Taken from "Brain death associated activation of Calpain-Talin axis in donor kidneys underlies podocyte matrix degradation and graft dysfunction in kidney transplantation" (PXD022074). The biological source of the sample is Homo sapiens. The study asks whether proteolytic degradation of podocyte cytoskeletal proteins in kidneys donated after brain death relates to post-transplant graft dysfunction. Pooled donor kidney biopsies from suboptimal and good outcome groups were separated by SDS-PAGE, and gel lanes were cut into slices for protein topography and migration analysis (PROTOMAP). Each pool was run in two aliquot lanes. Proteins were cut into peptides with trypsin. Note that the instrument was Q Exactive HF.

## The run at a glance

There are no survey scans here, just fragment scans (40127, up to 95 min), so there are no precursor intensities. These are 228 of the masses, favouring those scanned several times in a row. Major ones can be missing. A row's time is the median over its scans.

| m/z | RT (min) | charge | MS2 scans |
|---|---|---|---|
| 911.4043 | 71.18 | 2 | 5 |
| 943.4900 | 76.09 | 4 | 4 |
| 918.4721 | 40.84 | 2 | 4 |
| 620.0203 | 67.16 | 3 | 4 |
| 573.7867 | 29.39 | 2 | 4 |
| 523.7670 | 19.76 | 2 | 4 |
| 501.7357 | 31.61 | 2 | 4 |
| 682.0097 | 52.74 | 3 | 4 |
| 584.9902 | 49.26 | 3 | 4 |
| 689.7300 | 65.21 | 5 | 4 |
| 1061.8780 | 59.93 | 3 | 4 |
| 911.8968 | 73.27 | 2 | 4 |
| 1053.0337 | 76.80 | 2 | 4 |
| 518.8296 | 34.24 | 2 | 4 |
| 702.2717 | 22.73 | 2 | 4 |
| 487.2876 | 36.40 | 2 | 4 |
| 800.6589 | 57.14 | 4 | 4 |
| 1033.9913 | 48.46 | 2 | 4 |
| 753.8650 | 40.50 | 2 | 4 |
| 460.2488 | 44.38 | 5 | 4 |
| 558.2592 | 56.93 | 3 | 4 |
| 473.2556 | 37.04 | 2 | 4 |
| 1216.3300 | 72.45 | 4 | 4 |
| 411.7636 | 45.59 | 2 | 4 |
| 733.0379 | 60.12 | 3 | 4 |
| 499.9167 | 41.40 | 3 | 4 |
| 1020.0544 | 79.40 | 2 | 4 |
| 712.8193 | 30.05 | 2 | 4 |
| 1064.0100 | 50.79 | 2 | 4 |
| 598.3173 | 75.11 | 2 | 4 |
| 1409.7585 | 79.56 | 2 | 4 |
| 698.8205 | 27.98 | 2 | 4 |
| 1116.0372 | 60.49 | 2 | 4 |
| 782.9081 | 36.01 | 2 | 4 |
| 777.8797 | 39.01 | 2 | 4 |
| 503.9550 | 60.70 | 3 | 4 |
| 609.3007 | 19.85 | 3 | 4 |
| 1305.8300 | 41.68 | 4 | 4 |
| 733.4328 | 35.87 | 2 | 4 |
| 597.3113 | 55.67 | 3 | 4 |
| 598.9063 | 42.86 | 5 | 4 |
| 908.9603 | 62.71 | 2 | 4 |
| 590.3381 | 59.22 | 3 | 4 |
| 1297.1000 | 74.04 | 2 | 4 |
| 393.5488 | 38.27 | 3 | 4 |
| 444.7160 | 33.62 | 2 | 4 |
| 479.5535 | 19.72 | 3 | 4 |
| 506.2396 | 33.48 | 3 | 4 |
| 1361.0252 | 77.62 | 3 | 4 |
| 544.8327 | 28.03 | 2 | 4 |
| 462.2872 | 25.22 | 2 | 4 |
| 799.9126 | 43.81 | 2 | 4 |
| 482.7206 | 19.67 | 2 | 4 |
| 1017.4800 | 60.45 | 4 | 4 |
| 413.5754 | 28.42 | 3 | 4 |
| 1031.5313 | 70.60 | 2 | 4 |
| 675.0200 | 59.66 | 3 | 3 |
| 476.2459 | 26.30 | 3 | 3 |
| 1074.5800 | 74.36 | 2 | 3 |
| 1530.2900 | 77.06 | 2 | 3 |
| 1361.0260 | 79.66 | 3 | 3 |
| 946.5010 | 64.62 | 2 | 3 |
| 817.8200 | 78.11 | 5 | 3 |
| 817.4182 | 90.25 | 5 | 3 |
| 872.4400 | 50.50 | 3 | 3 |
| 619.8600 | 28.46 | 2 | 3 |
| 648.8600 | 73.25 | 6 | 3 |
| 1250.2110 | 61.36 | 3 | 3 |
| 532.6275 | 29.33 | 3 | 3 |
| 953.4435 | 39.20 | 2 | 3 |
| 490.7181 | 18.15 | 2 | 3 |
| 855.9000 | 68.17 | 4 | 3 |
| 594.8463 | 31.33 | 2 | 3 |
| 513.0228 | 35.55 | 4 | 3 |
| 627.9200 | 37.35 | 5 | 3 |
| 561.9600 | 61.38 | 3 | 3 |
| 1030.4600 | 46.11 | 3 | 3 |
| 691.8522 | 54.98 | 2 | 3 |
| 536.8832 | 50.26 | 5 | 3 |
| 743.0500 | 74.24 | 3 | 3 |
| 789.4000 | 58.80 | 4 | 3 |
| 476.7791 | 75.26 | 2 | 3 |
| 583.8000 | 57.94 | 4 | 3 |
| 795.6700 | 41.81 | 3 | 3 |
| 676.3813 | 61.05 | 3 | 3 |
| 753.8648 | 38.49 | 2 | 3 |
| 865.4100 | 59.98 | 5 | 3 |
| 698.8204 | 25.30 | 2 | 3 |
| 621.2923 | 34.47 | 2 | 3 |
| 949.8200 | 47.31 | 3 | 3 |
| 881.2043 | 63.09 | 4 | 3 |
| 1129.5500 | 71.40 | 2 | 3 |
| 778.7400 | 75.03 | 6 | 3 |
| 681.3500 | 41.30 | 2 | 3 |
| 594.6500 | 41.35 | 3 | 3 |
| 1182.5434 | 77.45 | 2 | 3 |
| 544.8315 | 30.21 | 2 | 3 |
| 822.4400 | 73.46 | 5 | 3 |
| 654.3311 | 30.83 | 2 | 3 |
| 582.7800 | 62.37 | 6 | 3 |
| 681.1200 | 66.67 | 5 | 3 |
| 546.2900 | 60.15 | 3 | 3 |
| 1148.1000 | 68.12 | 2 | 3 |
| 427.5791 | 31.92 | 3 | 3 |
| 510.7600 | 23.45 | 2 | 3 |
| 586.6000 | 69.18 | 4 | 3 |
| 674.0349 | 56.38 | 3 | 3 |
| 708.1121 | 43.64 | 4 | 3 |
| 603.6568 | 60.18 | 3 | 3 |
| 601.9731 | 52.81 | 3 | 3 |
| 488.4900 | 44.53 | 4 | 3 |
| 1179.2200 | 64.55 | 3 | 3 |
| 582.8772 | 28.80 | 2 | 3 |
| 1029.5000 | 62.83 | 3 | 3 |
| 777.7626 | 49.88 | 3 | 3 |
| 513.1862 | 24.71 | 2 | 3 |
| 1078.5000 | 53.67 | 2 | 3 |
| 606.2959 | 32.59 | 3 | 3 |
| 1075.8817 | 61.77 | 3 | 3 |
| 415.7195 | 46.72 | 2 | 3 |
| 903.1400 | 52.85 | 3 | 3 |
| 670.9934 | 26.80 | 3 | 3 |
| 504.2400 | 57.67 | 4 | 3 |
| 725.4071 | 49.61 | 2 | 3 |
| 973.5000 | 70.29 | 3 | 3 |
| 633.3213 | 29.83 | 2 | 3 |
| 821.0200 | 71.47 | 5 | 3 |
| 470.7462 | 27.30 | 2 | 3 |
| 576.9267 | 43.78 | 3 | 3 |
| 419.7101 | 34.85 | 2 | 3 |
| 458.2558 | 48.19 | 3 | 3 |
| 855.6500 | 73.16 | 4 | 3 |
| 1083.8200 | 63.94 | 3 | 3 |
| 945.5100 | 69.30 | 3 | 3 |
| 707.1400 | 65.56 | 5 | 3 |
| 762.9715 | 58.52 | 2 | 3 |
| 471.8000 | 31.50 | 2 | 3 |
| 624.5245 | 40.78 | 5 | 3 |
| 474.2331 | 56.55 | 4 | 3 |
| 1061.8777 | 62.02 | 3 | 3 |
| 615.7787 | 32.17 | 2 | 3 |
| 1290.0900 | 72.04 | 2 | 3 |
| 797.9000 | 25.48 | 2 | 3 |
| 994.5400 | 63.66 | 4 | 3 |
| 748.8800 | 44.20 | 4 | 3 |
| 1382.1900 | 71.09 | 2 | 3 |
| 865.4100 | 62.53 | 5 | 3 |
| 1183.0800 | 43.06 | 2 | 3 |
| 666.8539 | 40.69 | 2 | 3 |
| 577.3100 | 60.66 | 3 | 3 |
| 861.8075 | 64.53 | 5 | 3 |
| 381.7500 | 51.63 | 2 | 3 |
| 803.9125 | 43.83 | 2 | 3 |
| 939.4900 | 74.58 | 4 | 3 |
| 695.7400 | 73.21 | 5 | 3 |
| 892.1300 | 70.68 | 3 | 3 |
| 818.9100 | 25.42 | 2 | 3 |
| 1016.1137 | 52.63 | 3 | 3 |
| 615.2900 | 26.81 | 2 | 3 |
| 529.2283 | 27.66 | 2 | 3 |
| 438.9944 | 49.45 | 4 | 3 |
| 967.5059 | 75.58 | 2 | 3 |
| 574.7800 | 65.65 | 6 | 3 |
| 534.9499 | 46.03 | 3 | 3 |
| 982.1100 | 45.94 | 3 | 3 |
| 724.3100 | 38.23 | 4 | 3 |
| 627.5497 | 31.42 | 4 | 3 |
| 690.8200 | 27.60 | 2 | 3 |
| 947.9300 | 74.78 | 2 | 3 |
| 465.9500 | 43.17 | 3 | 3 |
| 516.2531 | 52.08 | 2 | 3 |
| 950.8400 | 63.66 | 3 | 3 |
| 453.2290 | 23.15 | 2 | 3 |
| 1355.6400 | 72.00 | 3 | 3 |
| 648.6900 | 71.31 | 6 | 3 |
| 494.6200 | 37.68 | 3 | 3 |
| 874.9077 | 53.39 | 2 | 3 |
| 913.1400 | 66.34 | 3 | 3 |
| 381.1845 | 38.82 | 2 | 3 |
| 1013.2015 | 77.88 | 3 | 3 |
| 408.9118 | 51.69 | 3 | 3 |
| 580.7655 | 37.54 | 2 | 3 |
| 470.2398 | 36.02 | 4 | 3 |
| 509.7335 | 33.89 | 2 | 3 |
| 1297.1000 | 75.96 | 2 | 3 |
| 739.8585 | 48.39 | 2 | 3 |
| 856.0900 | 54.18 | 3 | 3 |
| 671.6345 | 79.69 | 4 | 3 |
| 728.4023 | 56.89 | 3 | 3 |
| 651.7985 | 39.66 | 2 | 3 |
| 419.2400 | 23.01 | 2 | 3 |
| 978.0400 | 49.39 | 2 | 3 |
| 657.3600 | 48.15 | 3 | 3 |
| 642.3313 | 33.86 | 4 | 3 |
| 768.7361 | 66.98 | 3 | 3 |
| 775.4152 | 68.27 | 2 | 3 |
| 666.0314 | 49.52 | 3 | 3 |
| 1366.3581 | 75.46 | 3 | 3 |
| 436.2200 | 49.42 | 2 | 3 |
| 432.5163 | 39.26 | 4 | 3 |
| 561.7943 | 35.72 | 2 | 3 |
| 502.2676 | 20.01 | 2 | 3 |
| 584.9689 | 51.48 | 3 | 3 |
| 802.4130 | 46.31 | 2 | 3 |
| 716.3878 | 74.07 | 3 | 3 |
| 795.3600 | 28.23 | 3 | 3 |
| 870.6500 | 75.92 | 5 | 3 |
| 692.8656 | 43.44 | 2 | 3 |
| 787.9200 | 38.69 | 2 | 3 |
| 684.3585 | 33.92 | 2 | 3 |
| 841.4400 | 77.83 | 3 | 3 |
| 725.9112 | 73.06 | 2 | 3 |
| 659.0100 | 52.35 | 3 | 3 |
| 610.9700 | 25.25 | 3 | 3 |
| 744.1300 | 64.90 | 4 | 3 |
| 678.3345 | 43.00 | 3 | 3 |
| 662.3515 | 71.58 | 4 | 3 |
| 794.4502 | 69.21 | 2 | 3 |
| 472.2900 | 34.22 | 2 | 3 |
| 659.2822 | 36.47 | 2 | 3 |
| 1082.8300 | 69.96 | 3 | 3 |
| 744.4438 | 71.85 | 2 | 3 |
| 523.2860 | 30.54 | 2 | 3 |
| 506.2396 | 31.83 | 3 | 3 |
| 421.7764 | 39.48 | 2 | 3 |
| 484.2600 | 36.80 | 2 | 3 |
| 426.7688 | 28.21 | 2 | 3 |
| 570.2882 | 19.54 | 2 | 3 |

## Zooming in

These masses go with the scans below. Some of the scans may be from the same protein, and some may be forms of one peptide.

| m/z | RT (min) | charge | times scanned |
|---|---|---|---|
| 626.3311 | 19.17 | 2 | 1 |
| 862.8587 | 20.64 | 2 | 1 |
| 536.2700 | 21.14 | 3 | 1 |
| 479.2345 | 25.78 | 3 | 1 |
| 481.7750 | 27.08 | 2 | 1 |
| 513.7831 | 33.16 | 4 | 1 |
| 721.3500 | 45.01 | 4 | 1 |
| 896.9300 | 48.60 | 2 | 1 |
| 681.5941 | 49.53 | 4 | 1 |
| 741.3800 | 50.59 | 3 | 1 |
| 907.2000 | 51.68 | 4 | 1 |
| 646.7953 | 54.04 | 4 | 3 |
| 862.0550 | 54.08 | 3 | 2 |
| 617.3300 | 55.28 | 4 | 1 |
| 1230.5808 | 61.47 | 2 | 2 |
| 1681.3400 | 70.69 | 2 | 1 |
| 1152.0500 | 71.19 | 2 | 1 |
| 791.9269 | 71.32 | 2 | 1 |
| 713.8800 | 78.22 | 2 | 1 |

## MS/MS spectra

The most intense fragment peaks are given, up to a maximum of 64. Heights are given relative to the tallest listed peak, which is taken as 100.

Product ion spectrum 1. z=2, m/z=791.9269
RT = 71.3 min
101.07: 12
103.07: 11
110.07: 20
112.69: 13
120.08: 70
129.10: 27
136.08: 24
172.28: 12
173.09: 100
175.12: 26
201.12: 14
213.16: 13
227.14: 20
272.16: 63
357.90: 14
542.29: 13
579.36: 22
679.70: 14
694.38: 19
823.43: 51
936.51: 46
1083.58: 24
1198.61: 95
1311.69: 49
Fragment matches: 175.12 [y1], 579.36 [y4], 694.38 [y5], 823.43 [y6], 936.51 [y7], 1083.58 [y8], 542.29 [y8²⁺], 1198.61 [y9], 1311.69 [y10], 173.09 [b2], 272.16 [b3], 213.16 [int VL], 120.08 [immonium F], 136.08 [immonium Y]
Top hit: TAVLDFIEDYLKR - secure

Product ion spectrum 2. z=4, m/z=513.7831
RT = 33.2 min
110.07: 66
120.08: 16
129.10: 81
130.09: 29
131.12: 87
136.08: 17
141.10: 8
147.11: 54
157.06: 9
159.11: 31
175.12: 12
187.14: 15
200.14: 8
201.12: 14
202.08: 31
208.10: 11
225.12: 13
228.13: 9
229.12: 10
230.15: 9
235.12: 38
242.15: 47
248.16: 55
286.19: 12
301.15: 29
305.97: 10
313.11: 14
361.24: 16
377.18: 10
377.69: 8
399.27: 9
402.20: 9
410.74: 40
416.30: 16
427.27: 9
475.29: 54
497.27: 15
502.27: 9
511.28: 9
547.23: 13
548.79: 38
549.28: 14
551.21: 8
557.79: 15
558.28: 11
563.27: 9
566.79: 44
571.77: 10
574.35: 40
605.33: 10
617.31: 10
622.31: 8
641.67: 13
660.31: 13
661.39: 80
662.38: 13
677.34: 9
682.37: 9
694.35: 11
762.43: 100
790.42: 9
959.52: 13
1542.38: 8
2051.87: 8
Fragment matches: 147.11 [y1], 248.16 [y2], 361.24 [y3], 475.29 [y4], 574.35 [y5], 661.39 [y6], 762.43 [y7], 242.15 [b2], 677.34 [b6], 790.42 [b7], 129.10 [y1-H2O], 130.09 [y1-NH3], 230.15 [y2-H2O], 225.12 [b2-NH3], 660.31 [b6-NH3], 200.14 [int NL-CO], 201.12 [int VT], 202.08 [int SN], 228.13 [int NL], 235.12 [int PH], 301.15 [int SVN], 402.20 [int KEGS], 110.07 [immonium H]
Top hit: LQSNPHLKEGSVTSVNLTK - secure

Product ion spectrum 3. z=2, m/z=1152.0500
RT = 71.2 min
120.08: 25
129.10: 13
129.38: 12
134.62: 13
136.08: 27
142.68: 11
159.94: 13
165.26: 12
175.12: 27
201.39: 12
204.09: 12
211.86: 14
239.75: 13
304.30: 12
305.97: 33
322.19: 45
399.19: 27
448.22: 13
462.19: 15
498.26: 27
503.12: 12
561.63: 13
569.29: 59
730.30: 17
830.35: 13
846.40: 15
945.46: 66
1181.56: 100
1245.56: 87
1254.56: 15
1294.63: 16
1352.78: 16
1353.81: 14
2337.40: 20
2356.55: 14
Fragment matches: 175.12 [y1], 322.19 [y2], 1245.56 [y11], 399.19 [b4], 498.26 [b5], 569.29 [b6], 846.40 [b8], 945.46 [b9], 1181.56 [y11-CH4SO], 448.22 [int VAYN], 120.08 [immonium F], 136.08 [immonium Y]
Top hit: [+42.0106]-LEGGVAYNVIPATM[+15.9949]SASFDFR - uncertain

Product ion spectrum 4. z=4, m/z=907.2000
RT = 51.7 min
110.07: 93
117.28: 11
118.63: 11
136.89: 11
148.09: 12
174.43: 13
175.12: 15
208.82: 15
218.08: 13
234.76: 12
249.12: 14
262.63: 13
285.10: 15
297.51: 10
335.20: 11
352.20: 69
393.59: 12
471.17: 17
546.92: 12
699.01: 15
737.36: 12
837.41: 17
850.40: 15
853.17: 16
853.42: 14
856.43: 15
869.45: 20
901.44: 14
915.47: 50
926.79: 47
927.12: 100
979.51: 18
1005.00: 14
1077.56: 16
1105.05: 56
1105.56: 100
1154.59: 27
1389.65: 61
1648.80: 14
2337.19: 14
Fragment matches: 175.12 [y1], 869.45 [y7], 915.47 [y15²⁺], 979.51 [y16²⁺], 699.01 [y17³⁺], 1105.05 [y19²⁺], 1154.59 [y20²⁺], 1389.65 [y24²⁺], 926.79 [y24³⁺], 352.20 [b3], 249.12 [int TF], 285.10 [int HM[+15.9949]], 471.17 [int PDEE], 110.07 [immonium H], 927.12 [y24³⁺ 13C], 1105.56 [y19²⁺ 13C]
Top hit: TIHM[+15.9949]TFVPDEEVGGHQGMELFVQRPEFHALR picked at isotope +2 - probable

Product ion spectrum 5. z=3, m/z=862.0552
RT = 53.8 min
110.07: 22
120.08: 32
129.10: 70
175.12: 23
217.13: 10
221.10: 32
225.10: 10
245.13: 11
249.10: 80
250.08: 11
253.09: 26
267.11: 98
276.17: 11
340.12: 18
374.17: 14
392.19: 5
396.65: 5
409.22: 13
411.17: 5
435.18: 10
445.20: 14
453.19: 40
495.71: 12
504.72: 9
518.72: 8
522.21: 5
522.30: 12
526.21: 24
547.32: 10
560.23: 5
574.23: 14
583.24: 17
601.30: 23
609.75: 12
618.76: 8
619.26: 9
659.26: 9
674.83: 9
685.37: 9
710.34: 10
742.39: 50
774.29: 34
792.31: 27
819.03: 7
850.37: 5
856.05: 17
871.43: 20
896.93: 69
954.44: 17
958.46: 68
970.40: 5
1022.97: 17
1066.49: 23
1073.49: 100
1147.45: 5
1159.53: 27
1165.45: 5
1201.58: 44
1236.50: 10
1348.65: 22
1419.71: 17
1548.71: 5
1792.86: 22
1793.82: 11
Fragment matches: 175.12 [y1], 409.22 [y3], 522.30 [y4], 685.37 [y5], 742.39 [y6], 871.43 [y7], 958.46 [y8], 1073.49 [y9], 1201.58 [y10], 601.30 [y10²⁺], 1348.65 [y11], 674.83 [y11²⁺], 1419.71 [y12], 710.34 [y12²⁺], 1548.71 [y13], 1792.86 [y15], 896.93 [y15²⁺], 954.44 [y16²⁺], 1022.97 [y17²⁺], 1066.49 [y18²⁺], 1159.53 [y19²⁺], 267.11 [b2], 453.19 [b3], 792.31 [b6], 396.65 [b6²⁺], 518.72 [b8²⁺], 1165.45 [b9], 583.24 [b9²⁺], 1236.50 [b10], 618.76 [b10²⁺], 392.19 [y3-NH3], 249.10 [b2-H2O], 435.18 [b3-H2O], 522.21 [b4-H2O], 659.26 [b5-H2O], 774.29 [b6-H2O], 1147.45 [b9-H2O], 574.23 [b9-H2O²⁺], 609.75 [b10-H2O²⁺], 856.05 [precursor-H2O³⁺], 217.13 [int PF-CO], 225.10 [int SH], 245.13 [int PF], 253.09 [int HD], 276.17 [int FK], 340.12 [int SHD], 374.17 [int PFE], 411.17 [int HWS], 445.20 [int PFEA], 526.21 [int WSHD], 110.07 [immonium H], 120.08 [immonium F], 619.26 [b10²⁺ 13C]
Top hit: EHWSHDPFEAFKDSEGYIYAR - secure

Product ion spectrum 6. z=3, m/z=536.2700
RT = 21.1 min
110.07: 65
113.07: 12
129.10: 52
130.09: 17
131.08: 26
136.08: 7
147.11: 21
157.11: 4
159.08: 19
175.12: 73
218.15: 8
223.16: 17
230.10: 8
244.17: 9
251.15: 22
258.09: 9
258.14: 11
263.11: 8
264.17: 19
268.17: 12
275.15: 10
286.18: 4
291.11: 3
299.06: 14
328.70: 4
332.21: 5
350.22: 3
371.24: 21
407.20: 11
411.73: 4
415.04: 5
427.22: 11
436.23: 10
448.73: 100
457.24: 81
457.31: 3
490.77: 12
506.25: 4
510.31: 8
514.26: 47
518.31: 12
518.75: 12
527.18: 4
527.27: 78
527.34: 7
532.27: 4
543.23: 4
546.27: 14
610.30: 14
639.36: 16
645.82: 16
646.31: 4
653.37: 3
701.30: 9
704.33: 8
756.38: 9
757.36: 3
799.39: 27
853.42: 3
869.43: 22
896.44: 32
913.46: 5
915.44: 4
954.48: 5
Fragment matches: no ion series assigned
Top hit: not identified

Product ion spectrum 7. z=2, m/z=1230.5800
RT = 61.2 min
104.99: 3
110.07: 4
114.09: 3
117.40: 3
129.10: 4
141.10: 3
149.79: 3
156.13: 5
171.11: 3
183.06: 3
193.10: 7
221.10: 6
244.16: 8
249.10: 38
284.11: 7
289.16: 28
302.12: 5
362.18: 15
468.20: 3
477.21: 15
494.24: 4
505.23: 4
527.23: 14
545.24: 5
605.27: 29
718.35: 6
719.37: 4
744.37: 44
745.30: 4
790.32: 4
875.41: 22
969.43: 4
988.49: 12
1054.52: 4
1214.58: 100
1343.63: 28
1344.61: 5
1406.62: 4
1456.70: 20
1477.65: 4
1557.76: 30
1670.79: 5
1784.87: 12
Fragment matches: 289.16 [y2], 505.23 [y4], 744.37 [y7], 875.41 [y8], 988.49 [y9], 1214.58 [y11], 1456.70 [y13], 1557.76 [y14], 302.12 [b2], 545.24 [b4], 790.32 [b6], 1343.63 [b11], 284.11 [b2-H2O], 527.23 [b4-H2O], 114.09 [a1]
Top hit: [+42.0106]-VC[+57.0215]KDMNLTLEPEIMPAATDNR - probable

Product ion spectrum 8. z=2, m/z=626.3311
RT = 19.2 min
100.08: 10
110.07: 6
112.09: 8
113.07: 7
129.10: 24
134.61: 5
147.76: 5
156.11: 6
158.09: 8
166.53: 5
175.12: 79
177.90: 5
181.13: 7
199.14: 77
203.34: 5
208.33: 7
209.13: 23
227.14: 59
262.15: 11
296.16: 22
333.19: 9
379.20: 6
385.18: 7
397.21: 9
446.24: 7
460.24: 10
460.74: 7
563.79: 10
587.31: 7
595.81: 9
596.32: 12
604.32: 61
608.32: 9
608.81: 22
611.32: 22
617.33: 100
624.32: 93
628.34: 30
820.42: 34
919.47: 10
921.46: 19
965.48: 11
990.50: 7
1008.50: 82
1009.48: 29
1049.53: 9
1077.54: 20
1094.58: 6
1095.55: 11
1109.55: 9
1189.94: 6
Fragment matches: 175.12 [y1], 262.15 [y2], 333.19 [y3], 624.32 [y6], 563.79 [y11²⁺], 227.14 [b2], 628.34 [b6], 919.47 [b9], 460.24 [b9²⁺], 990.50 [b10], 1077.54 [b11], 158.09 [y1-NH3], 820.42 [y8-NH3], 921.46 [y9-NH3], 460.74 [y9-H2O²⁺], 1008.50 [y10-NH3], 1109.55 [y11-NH3], 209.13 [b2-H2O], 296.16 [b3-H2O], 397.21 [b4-H2O], 611.32 [b6-NH3], 199.14 [a2], 617.33 [precursor-H2O²⁺], 110.07 [immonium H], 112.09 [immonium R-NH3]
Top hit: [+26.0157]-VTSTGRPGHASR - probable

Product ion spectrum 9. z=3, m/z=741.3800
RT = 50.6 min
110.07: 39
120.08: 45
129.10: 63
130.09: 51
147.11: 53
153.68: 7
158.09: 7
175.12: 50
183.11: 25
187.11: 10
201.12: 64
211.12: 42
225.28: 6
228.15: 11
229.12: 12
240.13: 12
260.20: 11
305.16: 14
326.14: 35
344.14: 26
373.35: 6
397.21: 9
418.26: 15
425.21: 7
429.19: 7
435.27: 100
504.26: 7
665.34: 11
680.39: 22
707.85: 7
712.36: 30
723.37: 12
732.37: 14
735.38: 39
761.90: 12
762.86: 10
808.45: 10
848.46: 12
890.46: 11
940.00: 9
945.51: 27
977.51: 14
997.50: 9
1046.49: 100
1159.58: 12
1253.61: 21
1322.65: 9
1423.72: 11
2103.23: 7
Fragment matches: 147.11 [y1], 260.20 [y2], 418.26 [y4], 680.39 [y6], 808.45 [y7], 945.51 [y8], 1322.65 [y11], 1423.72 [y12], 712.36 [y12²⁺], 761.90 [y13²⁺], 890.46 [y15²⁺], 940.00 [y16²⁺], 997.50 [y17²⁺], 665.34 [y17³⁺], 229.12 [b2], 344.14 [b3], 707.85 [b12²⁺], 129.10 [y1-H2O], 130.09 [y1-NH3], 326.14 [b3-H2O], 425.21 [b4-H2O], 762.86 [b13-H2O²⁺], 201.12 [a2], 735.38 [precursor-H2O³⁺], 187.11 [int VS], 110.07 [immonium H], 120.08 [immonium F]
Top hit: EVDVEKVTTFEHQYVSAIK - secure

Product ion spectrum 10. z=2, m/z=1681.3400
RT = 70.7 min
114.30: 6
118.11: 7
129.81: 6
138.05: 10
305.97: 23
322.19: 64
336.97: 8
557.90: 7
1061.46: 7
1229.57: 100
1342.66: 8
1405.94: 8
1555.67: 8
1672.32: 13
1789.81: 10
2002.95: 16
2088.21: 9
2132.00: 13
Fragment matches: 322.19 [y2], 1061.46 [y9], 1229.57 [y11], 1342.66 [y12], 2002.95 [y19], 2132.00 [y20], 1672.32 [precursor-NH3²⁺]
Top hit: EGSVTSVNLTKLEGGVAYNVIPATMSASFDFR picked at isotope +1 - uncertain; else EGSVTSVN[+0.9840]LTKLEGGVAYNVIPATMSASFDFR - outside chance

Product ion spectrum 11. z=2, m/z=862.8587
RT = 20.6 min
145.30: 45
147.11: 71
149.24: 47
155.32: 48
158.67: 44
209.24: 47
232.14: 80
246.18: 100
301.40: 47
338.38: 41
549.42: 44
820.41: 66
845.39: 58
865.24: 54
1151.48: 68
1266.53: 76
Fragment matches: 147.11 [y1], 246.18 [y2], 820.41 [y7], 1266.53 [y11]
Top hit: NSQEDSEDSEDKDVK - probable

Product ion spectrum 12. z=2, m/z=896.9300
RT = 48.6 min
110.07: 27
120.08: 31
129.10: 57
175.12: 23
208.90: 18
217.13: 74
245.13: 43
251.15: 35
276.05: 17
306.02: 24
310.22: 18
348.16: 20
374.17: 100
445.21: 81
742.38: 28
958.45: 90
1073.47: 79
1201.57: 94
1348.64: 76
Against scan 5, the neutral mass is about 791.30 Da lighter. Recurring here: that scan's y1, y6, y8, y9, y10 and y11. Shifted by that mass: scan 5's b10 to 445.21 (b4 here).
Fragment matches: 175.12 [y1], 742.38 [y6], 958.45 [y8], 1073.47 [y9], 1201.57 [y10], 1348.64 [y11], 245.13 [b2], 374.17 [b3], 445.21 [b4], 217.13 [a2], 120.08 [immonium F]
Top hit: PFEAFKDSEGYIYAR - secure

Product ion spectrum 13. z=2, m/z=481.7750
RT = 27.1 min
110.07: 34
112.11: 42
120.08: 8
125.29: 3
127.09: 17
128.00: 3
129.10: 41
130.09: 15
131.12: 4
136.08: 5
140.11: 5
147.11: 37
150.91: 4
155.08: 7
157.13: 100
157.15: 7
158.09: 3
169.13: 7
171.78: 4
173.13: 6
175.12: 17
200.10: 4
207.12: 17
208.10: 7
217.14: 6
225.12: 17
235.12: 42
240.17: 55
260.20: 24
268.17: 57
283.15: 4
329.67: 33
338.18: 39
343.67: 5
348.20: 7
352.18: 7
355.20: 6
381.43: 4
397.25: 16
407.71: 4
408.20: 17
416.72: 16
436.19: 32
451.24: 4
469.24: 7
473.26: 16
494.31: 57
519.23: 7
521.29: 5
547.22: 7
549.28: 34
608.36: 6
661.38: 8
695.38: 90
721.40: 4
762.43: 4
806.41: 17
Fragment matches: 147.11 [y1], 260.20 [y2], 397.25 [y3], 494.31 [y4], 608.36 [y5], 695.38 [y6], 140.11 [b1], 268.17 [b2], 355.20 [b3], 469.24 [b4], 352.18 [b6²⁺], 129.10 [y1-H2O], 130.09 [y1-NH3], 806.41 [y7-NH3], 343.67 [b6-NH3²⁺], 112.11 [a1], 240.17 [a2], 473.26 [precursor-NH3²⁺], 207.12 [int PH-CO], 235.12 [int PH], 348.20 [int PHL], 436.19 [int SNPH], 110.07 [immonium H]
Top hit: [+26.0157]-LQSNPHLK - probable

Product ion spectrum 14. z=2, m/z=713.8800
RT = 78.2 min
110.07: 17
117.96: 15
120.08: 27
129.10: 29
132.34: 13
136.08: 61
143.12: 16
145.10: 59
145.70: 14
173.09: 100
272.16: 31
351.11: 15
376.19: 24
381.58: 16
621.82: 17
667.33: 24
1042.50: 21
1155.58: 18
Relative to scan 1, this peptide measures about 156.09 Da lighter. The peaks in common include scan 1's b2 and b3. Moved by the same mass: that scan's y6 to 667.33 (y5 here), y9 to 1042.50 (y8 here), y10 to 1155.58 (y9 here).
Fragment matches: 667.33 [y5], 1042.50 [y8], 1155.58 [y9], 173.09 [b2], 272.16 [b3], 129.10 [y1-H2O], 145.10 [a2], 376.19 [int LDF], 120.08 [immonium F], 136.08 [immonium Y]
Top hit: TAVLDFIEDYLK - probable

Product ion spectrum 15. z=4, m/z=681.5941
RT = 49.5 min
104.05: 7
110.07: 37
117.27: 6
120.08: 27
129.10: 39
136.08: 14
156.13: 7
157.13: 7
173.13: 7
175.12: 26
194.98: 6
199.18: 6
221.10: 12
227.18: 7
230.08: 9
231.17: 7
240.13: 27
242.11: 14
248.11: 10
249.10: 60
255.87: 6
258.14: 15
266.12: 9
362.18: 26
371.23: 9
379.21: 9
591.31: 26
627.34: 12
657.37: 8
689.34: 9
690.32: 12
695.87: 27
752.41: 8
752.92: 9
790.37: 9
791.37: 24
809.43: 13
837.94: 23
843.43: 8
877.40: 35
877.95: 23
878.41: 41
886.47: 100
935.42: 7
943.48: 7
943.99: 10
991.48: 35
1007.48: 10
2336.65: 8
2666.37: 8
Fragment matches: 175.12 [y1], 627.34 [y10²⁺], 695.87 [y11²⁺], 752.41 [y12²⁺], 809.43 [y13²⁺], 837.94 [y14²⁺], 886.47 [y15²⁺], 591.31 [y15³⁺], 943.48 [y16²⁺], 266.12 [b2], 379.21 [b3], 877.95 [y15-NH3²⁺], 248.11 [b2-H2O], 249.10 [b2-NH3], 362.18 [b3-NH3], 689.34 [b6-H2O], 690.32 [b6-NH3], 935.42 [b8-NH3], 230.08 [int ND], 104.05 [immonium M], 110.07 [immonium H], 120.08 [immonium F], 136.08 [immonium Y], 943.99 [y16²⁺ 13C]
Top hit: QHIVNDMNPGNLHLFINAYNSRR - probable
Apparently also in the isolation window: GSIIISPC[+57.0215]VVC[+57.0215]R, charge 2, m/z 680.86; its peaks: 258.14 [b3], 371.23 [b4], 790.37 [y6], 877.40 [y7]

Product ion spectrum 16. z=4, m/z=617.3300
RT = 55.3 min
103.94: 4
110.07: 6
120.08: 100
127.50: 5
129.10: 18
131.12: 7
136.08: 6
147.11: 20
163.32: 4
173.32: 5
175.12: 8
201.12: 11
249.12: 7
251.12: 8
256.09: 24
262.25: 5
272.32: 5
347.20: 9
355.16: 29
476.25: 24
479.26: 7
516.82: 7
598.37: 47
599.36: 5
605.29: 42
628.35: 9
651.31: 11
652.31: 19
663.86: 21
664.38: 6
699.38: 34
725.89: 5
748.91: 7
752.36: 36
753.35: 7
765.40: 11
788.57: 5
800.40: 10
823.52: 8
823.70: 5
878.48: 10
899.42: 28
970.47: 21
Fragment matches: 175.12 [y1], 347.20 [y3], 476.25 [y4], 605.29 [y5], 752.36 [y6], 899.42 [y7], 970.47 [y8], 598.37 [b5], 823.52 [b7], 628.35 [b11²⁺], 663.86 [b12²⁺], 699.38 [b13²⁺], 748.91 [b14²⁺], 201.12 [int TV], 120.08 [immonium F], 136.08 [immonium Y]
Top hit: IRTVQPKPDYGAAVAFFEETAR - probable

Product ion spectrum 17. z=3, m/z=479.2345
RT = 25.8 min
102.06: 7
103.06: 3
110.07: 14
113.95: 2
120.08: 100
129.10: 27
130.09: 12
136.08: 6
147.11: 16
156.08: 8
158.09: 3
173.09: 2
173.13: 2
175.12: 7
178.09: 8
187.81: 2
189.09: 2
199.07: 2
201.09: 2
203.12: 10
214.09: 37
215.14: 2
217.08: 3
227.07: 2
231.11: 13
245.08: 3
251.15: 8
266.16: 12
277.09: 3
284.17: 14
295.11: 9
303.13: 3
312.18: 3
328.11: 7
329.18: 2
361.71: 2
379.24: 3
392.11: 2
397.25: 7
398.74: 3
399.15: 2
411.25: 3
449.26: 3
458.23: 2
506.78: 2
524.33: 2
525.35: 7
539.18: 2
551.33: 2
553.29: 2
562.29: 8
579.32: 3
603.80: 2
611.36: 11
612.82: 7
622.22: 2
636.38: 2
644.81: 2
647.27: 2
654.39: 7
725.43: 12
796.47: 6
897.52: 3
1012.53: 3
Fragment matches: 147.11 [y1], 284.17 [y2], 397.25 [y3], 525.35 [y4], 654.39 [y5], 725.43 [y6], 796.47 [y7], 398.74 [y7²⁺], 897.52 [y8], 449.26 [y8²⁺], 1012.53 [y9], 506.78 [y9²⁺], 644.81 [y11²⁺], 295.11 [b2], 539.18 [b4], 129.10 [y1-H2O], 130.09 [y1-NH3], 266.16 [y2-H2O], 379.24 [y3-H2O], 636.38 [y5-H2O], 562.29 [y10-H2O²⁺], 612.82 [y11-CH4SO²⁺], 231.11 [b2-CH4SO], 622.22 [b5-H2O], 647.27 [b6-CH4SO], 173.09 [int TA], 189.09 [int DT-CO], 199.07 [int DT-H2O], 201.09 [int AE], 217.08 [int DT], 227.07 [int ED-H2O], 245.08 [int ED], 251.15 [int LH], 329.18 [int AEK], 392.11 [int M[+15.9949]ED], 102.06 [immonium E], 110.07 [immonium H], 120.08 [immonium F]
Top hit: FM[+15.9949]EDTAAEKLHK - secure

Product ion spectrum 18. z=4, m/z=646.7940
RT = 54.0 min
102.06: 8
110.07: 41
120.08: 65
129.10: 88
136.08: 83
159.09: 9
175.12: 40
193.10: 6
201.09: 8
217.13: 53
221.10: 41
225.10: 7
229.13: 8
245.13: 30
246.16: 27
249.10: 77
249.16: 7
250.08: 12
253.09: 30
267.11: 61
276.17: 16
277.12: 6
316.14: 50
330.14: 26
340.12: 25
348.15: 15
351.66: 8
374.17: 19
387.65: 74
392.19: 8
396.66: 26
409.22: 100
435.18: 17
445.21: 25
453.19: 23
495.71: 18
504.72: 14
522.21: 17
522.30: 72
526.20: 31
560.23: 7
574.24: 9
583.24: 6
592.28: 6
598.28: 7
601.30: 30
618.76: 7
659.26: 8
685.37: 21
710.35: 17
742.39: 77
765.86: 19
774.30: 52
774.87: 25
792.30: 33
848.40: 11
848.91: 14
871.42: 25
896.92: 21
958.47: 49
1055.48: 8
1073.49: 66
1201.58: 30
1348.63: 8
The same neutral mass as scan 5, at another charge and at about the same time. The peaks in common include scan 5's y7, y8, y9, y10, y10²⁺, y11, y12²⁺ and y15²⁺.
Fragment matches: 175.12 [y1], 246.16 [y2], 409.22 [y3], 522.30 [y4], 685.37 [y5], 742.39 [y6], 871.42 [y7], 958.47 [y8], 1073.49 [y9], 1201.58 [y10], 601.30 [y10²⁺], 1348.63 [y11], 710.35 [y12²⁺], 774.87 [y13²⁺], 848.40 [y14²⁺], 896.92 [y15²⁺], 598.28 [y15³⁺], 267.11 [b2], 453.19 [b3], 792.30 [b6], 396.66 [b6²⁺], 583.24 [b9²⁺], 618.76 [b10²⁺], 229.13 [y2-NH3], 392.19 [y3-NH3], 1055.48 [y9-H2O], 765.86 [y13-H2O²⁺], 249.10 [b2-H2O], 435.18 [b3-H2O], 522.21 [b4-H2O], 659.26 [b5-H2O], 330.14 [b5-H2O²⁺], 774.30 [b6-H2O], 387.65 [b6-H2O²⁺], 574.24 [b9-H2O²⁺], 102.06 [a1], 201.09 [int EA], 217.13 [int PF-CO], 225.10 [int SH], 245.13 [int PF], 253.09 [int HD], 276.17 [int FK], 277.12 [int FE], 340.12 [int SHD], 348.15 [int FEA], 374.17 [int PFE], 445.21 [int PFEA], 526.20 [int WSHD], 592.28 [int PFEAF], 110.07 [immonium H], 120.08 [immonium F], 136.08 [immonium Y], 159.09 [immonium W], 848.91 [y14²⁺ 13C]
Top hit: EHWSHDPFEAFKDSEGYIYAR - secure

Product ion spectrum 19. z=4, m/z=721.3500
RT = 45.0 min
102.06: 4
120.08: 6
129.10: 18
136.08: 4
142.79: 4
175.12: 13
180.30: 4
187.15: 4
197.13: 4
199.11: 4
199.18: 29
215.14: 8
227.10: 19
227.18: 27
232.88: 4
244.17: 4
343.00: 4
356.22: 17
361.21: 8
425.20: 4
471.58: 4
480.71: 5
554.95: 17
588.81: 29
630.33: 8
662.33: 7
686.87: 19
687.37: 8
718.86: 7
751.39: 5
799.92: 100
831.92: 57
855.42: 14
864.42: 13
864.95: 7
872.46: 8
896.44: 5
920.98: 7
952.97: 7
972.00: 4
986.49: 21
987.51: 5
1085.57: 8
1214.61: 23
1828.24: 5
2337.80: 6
Fragment matches: 175.12 [y1], 361.21 [y5²⁺], 588.81 [y10²⁺], 662.33 [y11²⁺], 718.86 [y12²⁺], 831.92 [y14²⁺], 554.95 [y14³⁺], 896.44 [y15²⁺], 952.97 [y16²⁺], 630.33 [y11-CH4SO²⁺], 686.87 [y12-CH4SO²⁺], 799.92 [y14-CH4SO²⁺], 920.98 [y16-CH4SO²⁺], 480.71 [b8-H2O²⁺], 102.06 [immonium E], 136.08 [immonium Y]
Top hit: VC[+57.0215]KDM[+15.9949]NLTLEPEIM[+15.9949]PAATDNRYIR - probable
Apparently also in the isolation window: LIEVNGQNVEGLR, charge 2, m/z 720.89; its peaks: 227.18 [b2], 356.22 [b3], 872.46 [y8], 1085.57 [y10], 1214.61 [y11]

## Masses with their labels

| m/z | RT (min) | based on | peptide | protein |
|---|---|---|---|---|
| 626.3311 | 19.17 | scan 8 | [+26.0157]-VTSTGRPGHASR | ACY1 |
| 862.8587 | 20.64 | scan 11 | NSQEDSEDSEDKDVK | NUCKS1 |
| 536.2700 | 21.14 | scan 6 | no label | - |
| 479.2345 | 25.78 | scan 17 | FM[+15.9949]EDTAAEKLHK | ACY1 |
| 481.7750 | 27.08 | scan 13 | [+26.0157]-LQSNPHLK | ACY1 |
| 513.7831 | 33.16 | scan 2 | LQSNPHLKEGSVTSVNLTK | ACY1 |
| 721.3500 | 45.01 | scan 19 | VC[+57.0215]KDM[+15.9949]NLTLEPEIM[+15.9949]PAATDNRYIR | ACY1 |
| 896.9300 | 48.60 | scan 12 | PFEAFKDSEGYIYAR | ACY1 |
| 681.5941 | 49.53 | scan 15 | QHIVNDMNPGNLHLFINAYNSRR | NDRG1 |
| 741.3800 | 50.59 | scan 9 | EVDVEKVTTFEHQYVSAIK | GNA11 |
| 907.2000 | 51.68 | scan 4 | TIHM[+15.9949]TFVPDEEVGGHQGMELFVQRPEFHALR picked at isotope +2 | ACY1 |
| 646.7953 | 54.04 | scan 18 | EHWSHDPFEAFKDSEGYIYAR | ACY1 |
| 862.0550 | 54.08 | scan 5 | EHWSHDPFEAFKDSEGYIYAR | ACY1 |
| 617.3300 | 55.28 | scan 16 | IRTVQPKPDYGAAVAFFEETAR | ACY1 |
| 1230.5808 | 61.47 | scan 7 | [+42.0106]-VC[+57.0215]KDMNLTLEPEIMPAATDNR | ACY1 |
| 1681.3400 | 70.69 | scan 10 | EGSVTSVNLTKLEGGVAYNVIPATMSASFDFR picked at isotope +1 (only a guess) | ACY1, if the peptide is right |
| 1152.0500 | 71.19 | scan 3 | [+42.0106]-LEGGVAYNVIPATM[+15.9949]SASFDFR (only a guess) | ACY1, if the peptide is right |
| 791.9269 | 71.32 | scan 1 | TAVLDFIEDYLKR | STX18 |
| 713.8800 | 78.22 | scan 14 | TAVLDFIEDYLK | STX18 |

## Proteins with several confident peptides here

- Scans 1 and 14: 2 peptides of Syntaxin-18 (STX18, Q9P2W9). These scans cover residues 132-144 of its 335 residues.
- Scans 2, 4, 5, 7, 8, 12, 13, 16, 17, 18 and 19: 10 peptides of Aminoacylase-1 (ACY1, Q03154). These scans cover residues 22-43, 89-109, 138-168, 198-221, 237-255 and 330-353 of its 408 residues. Scans 3 and 10 may belong here too.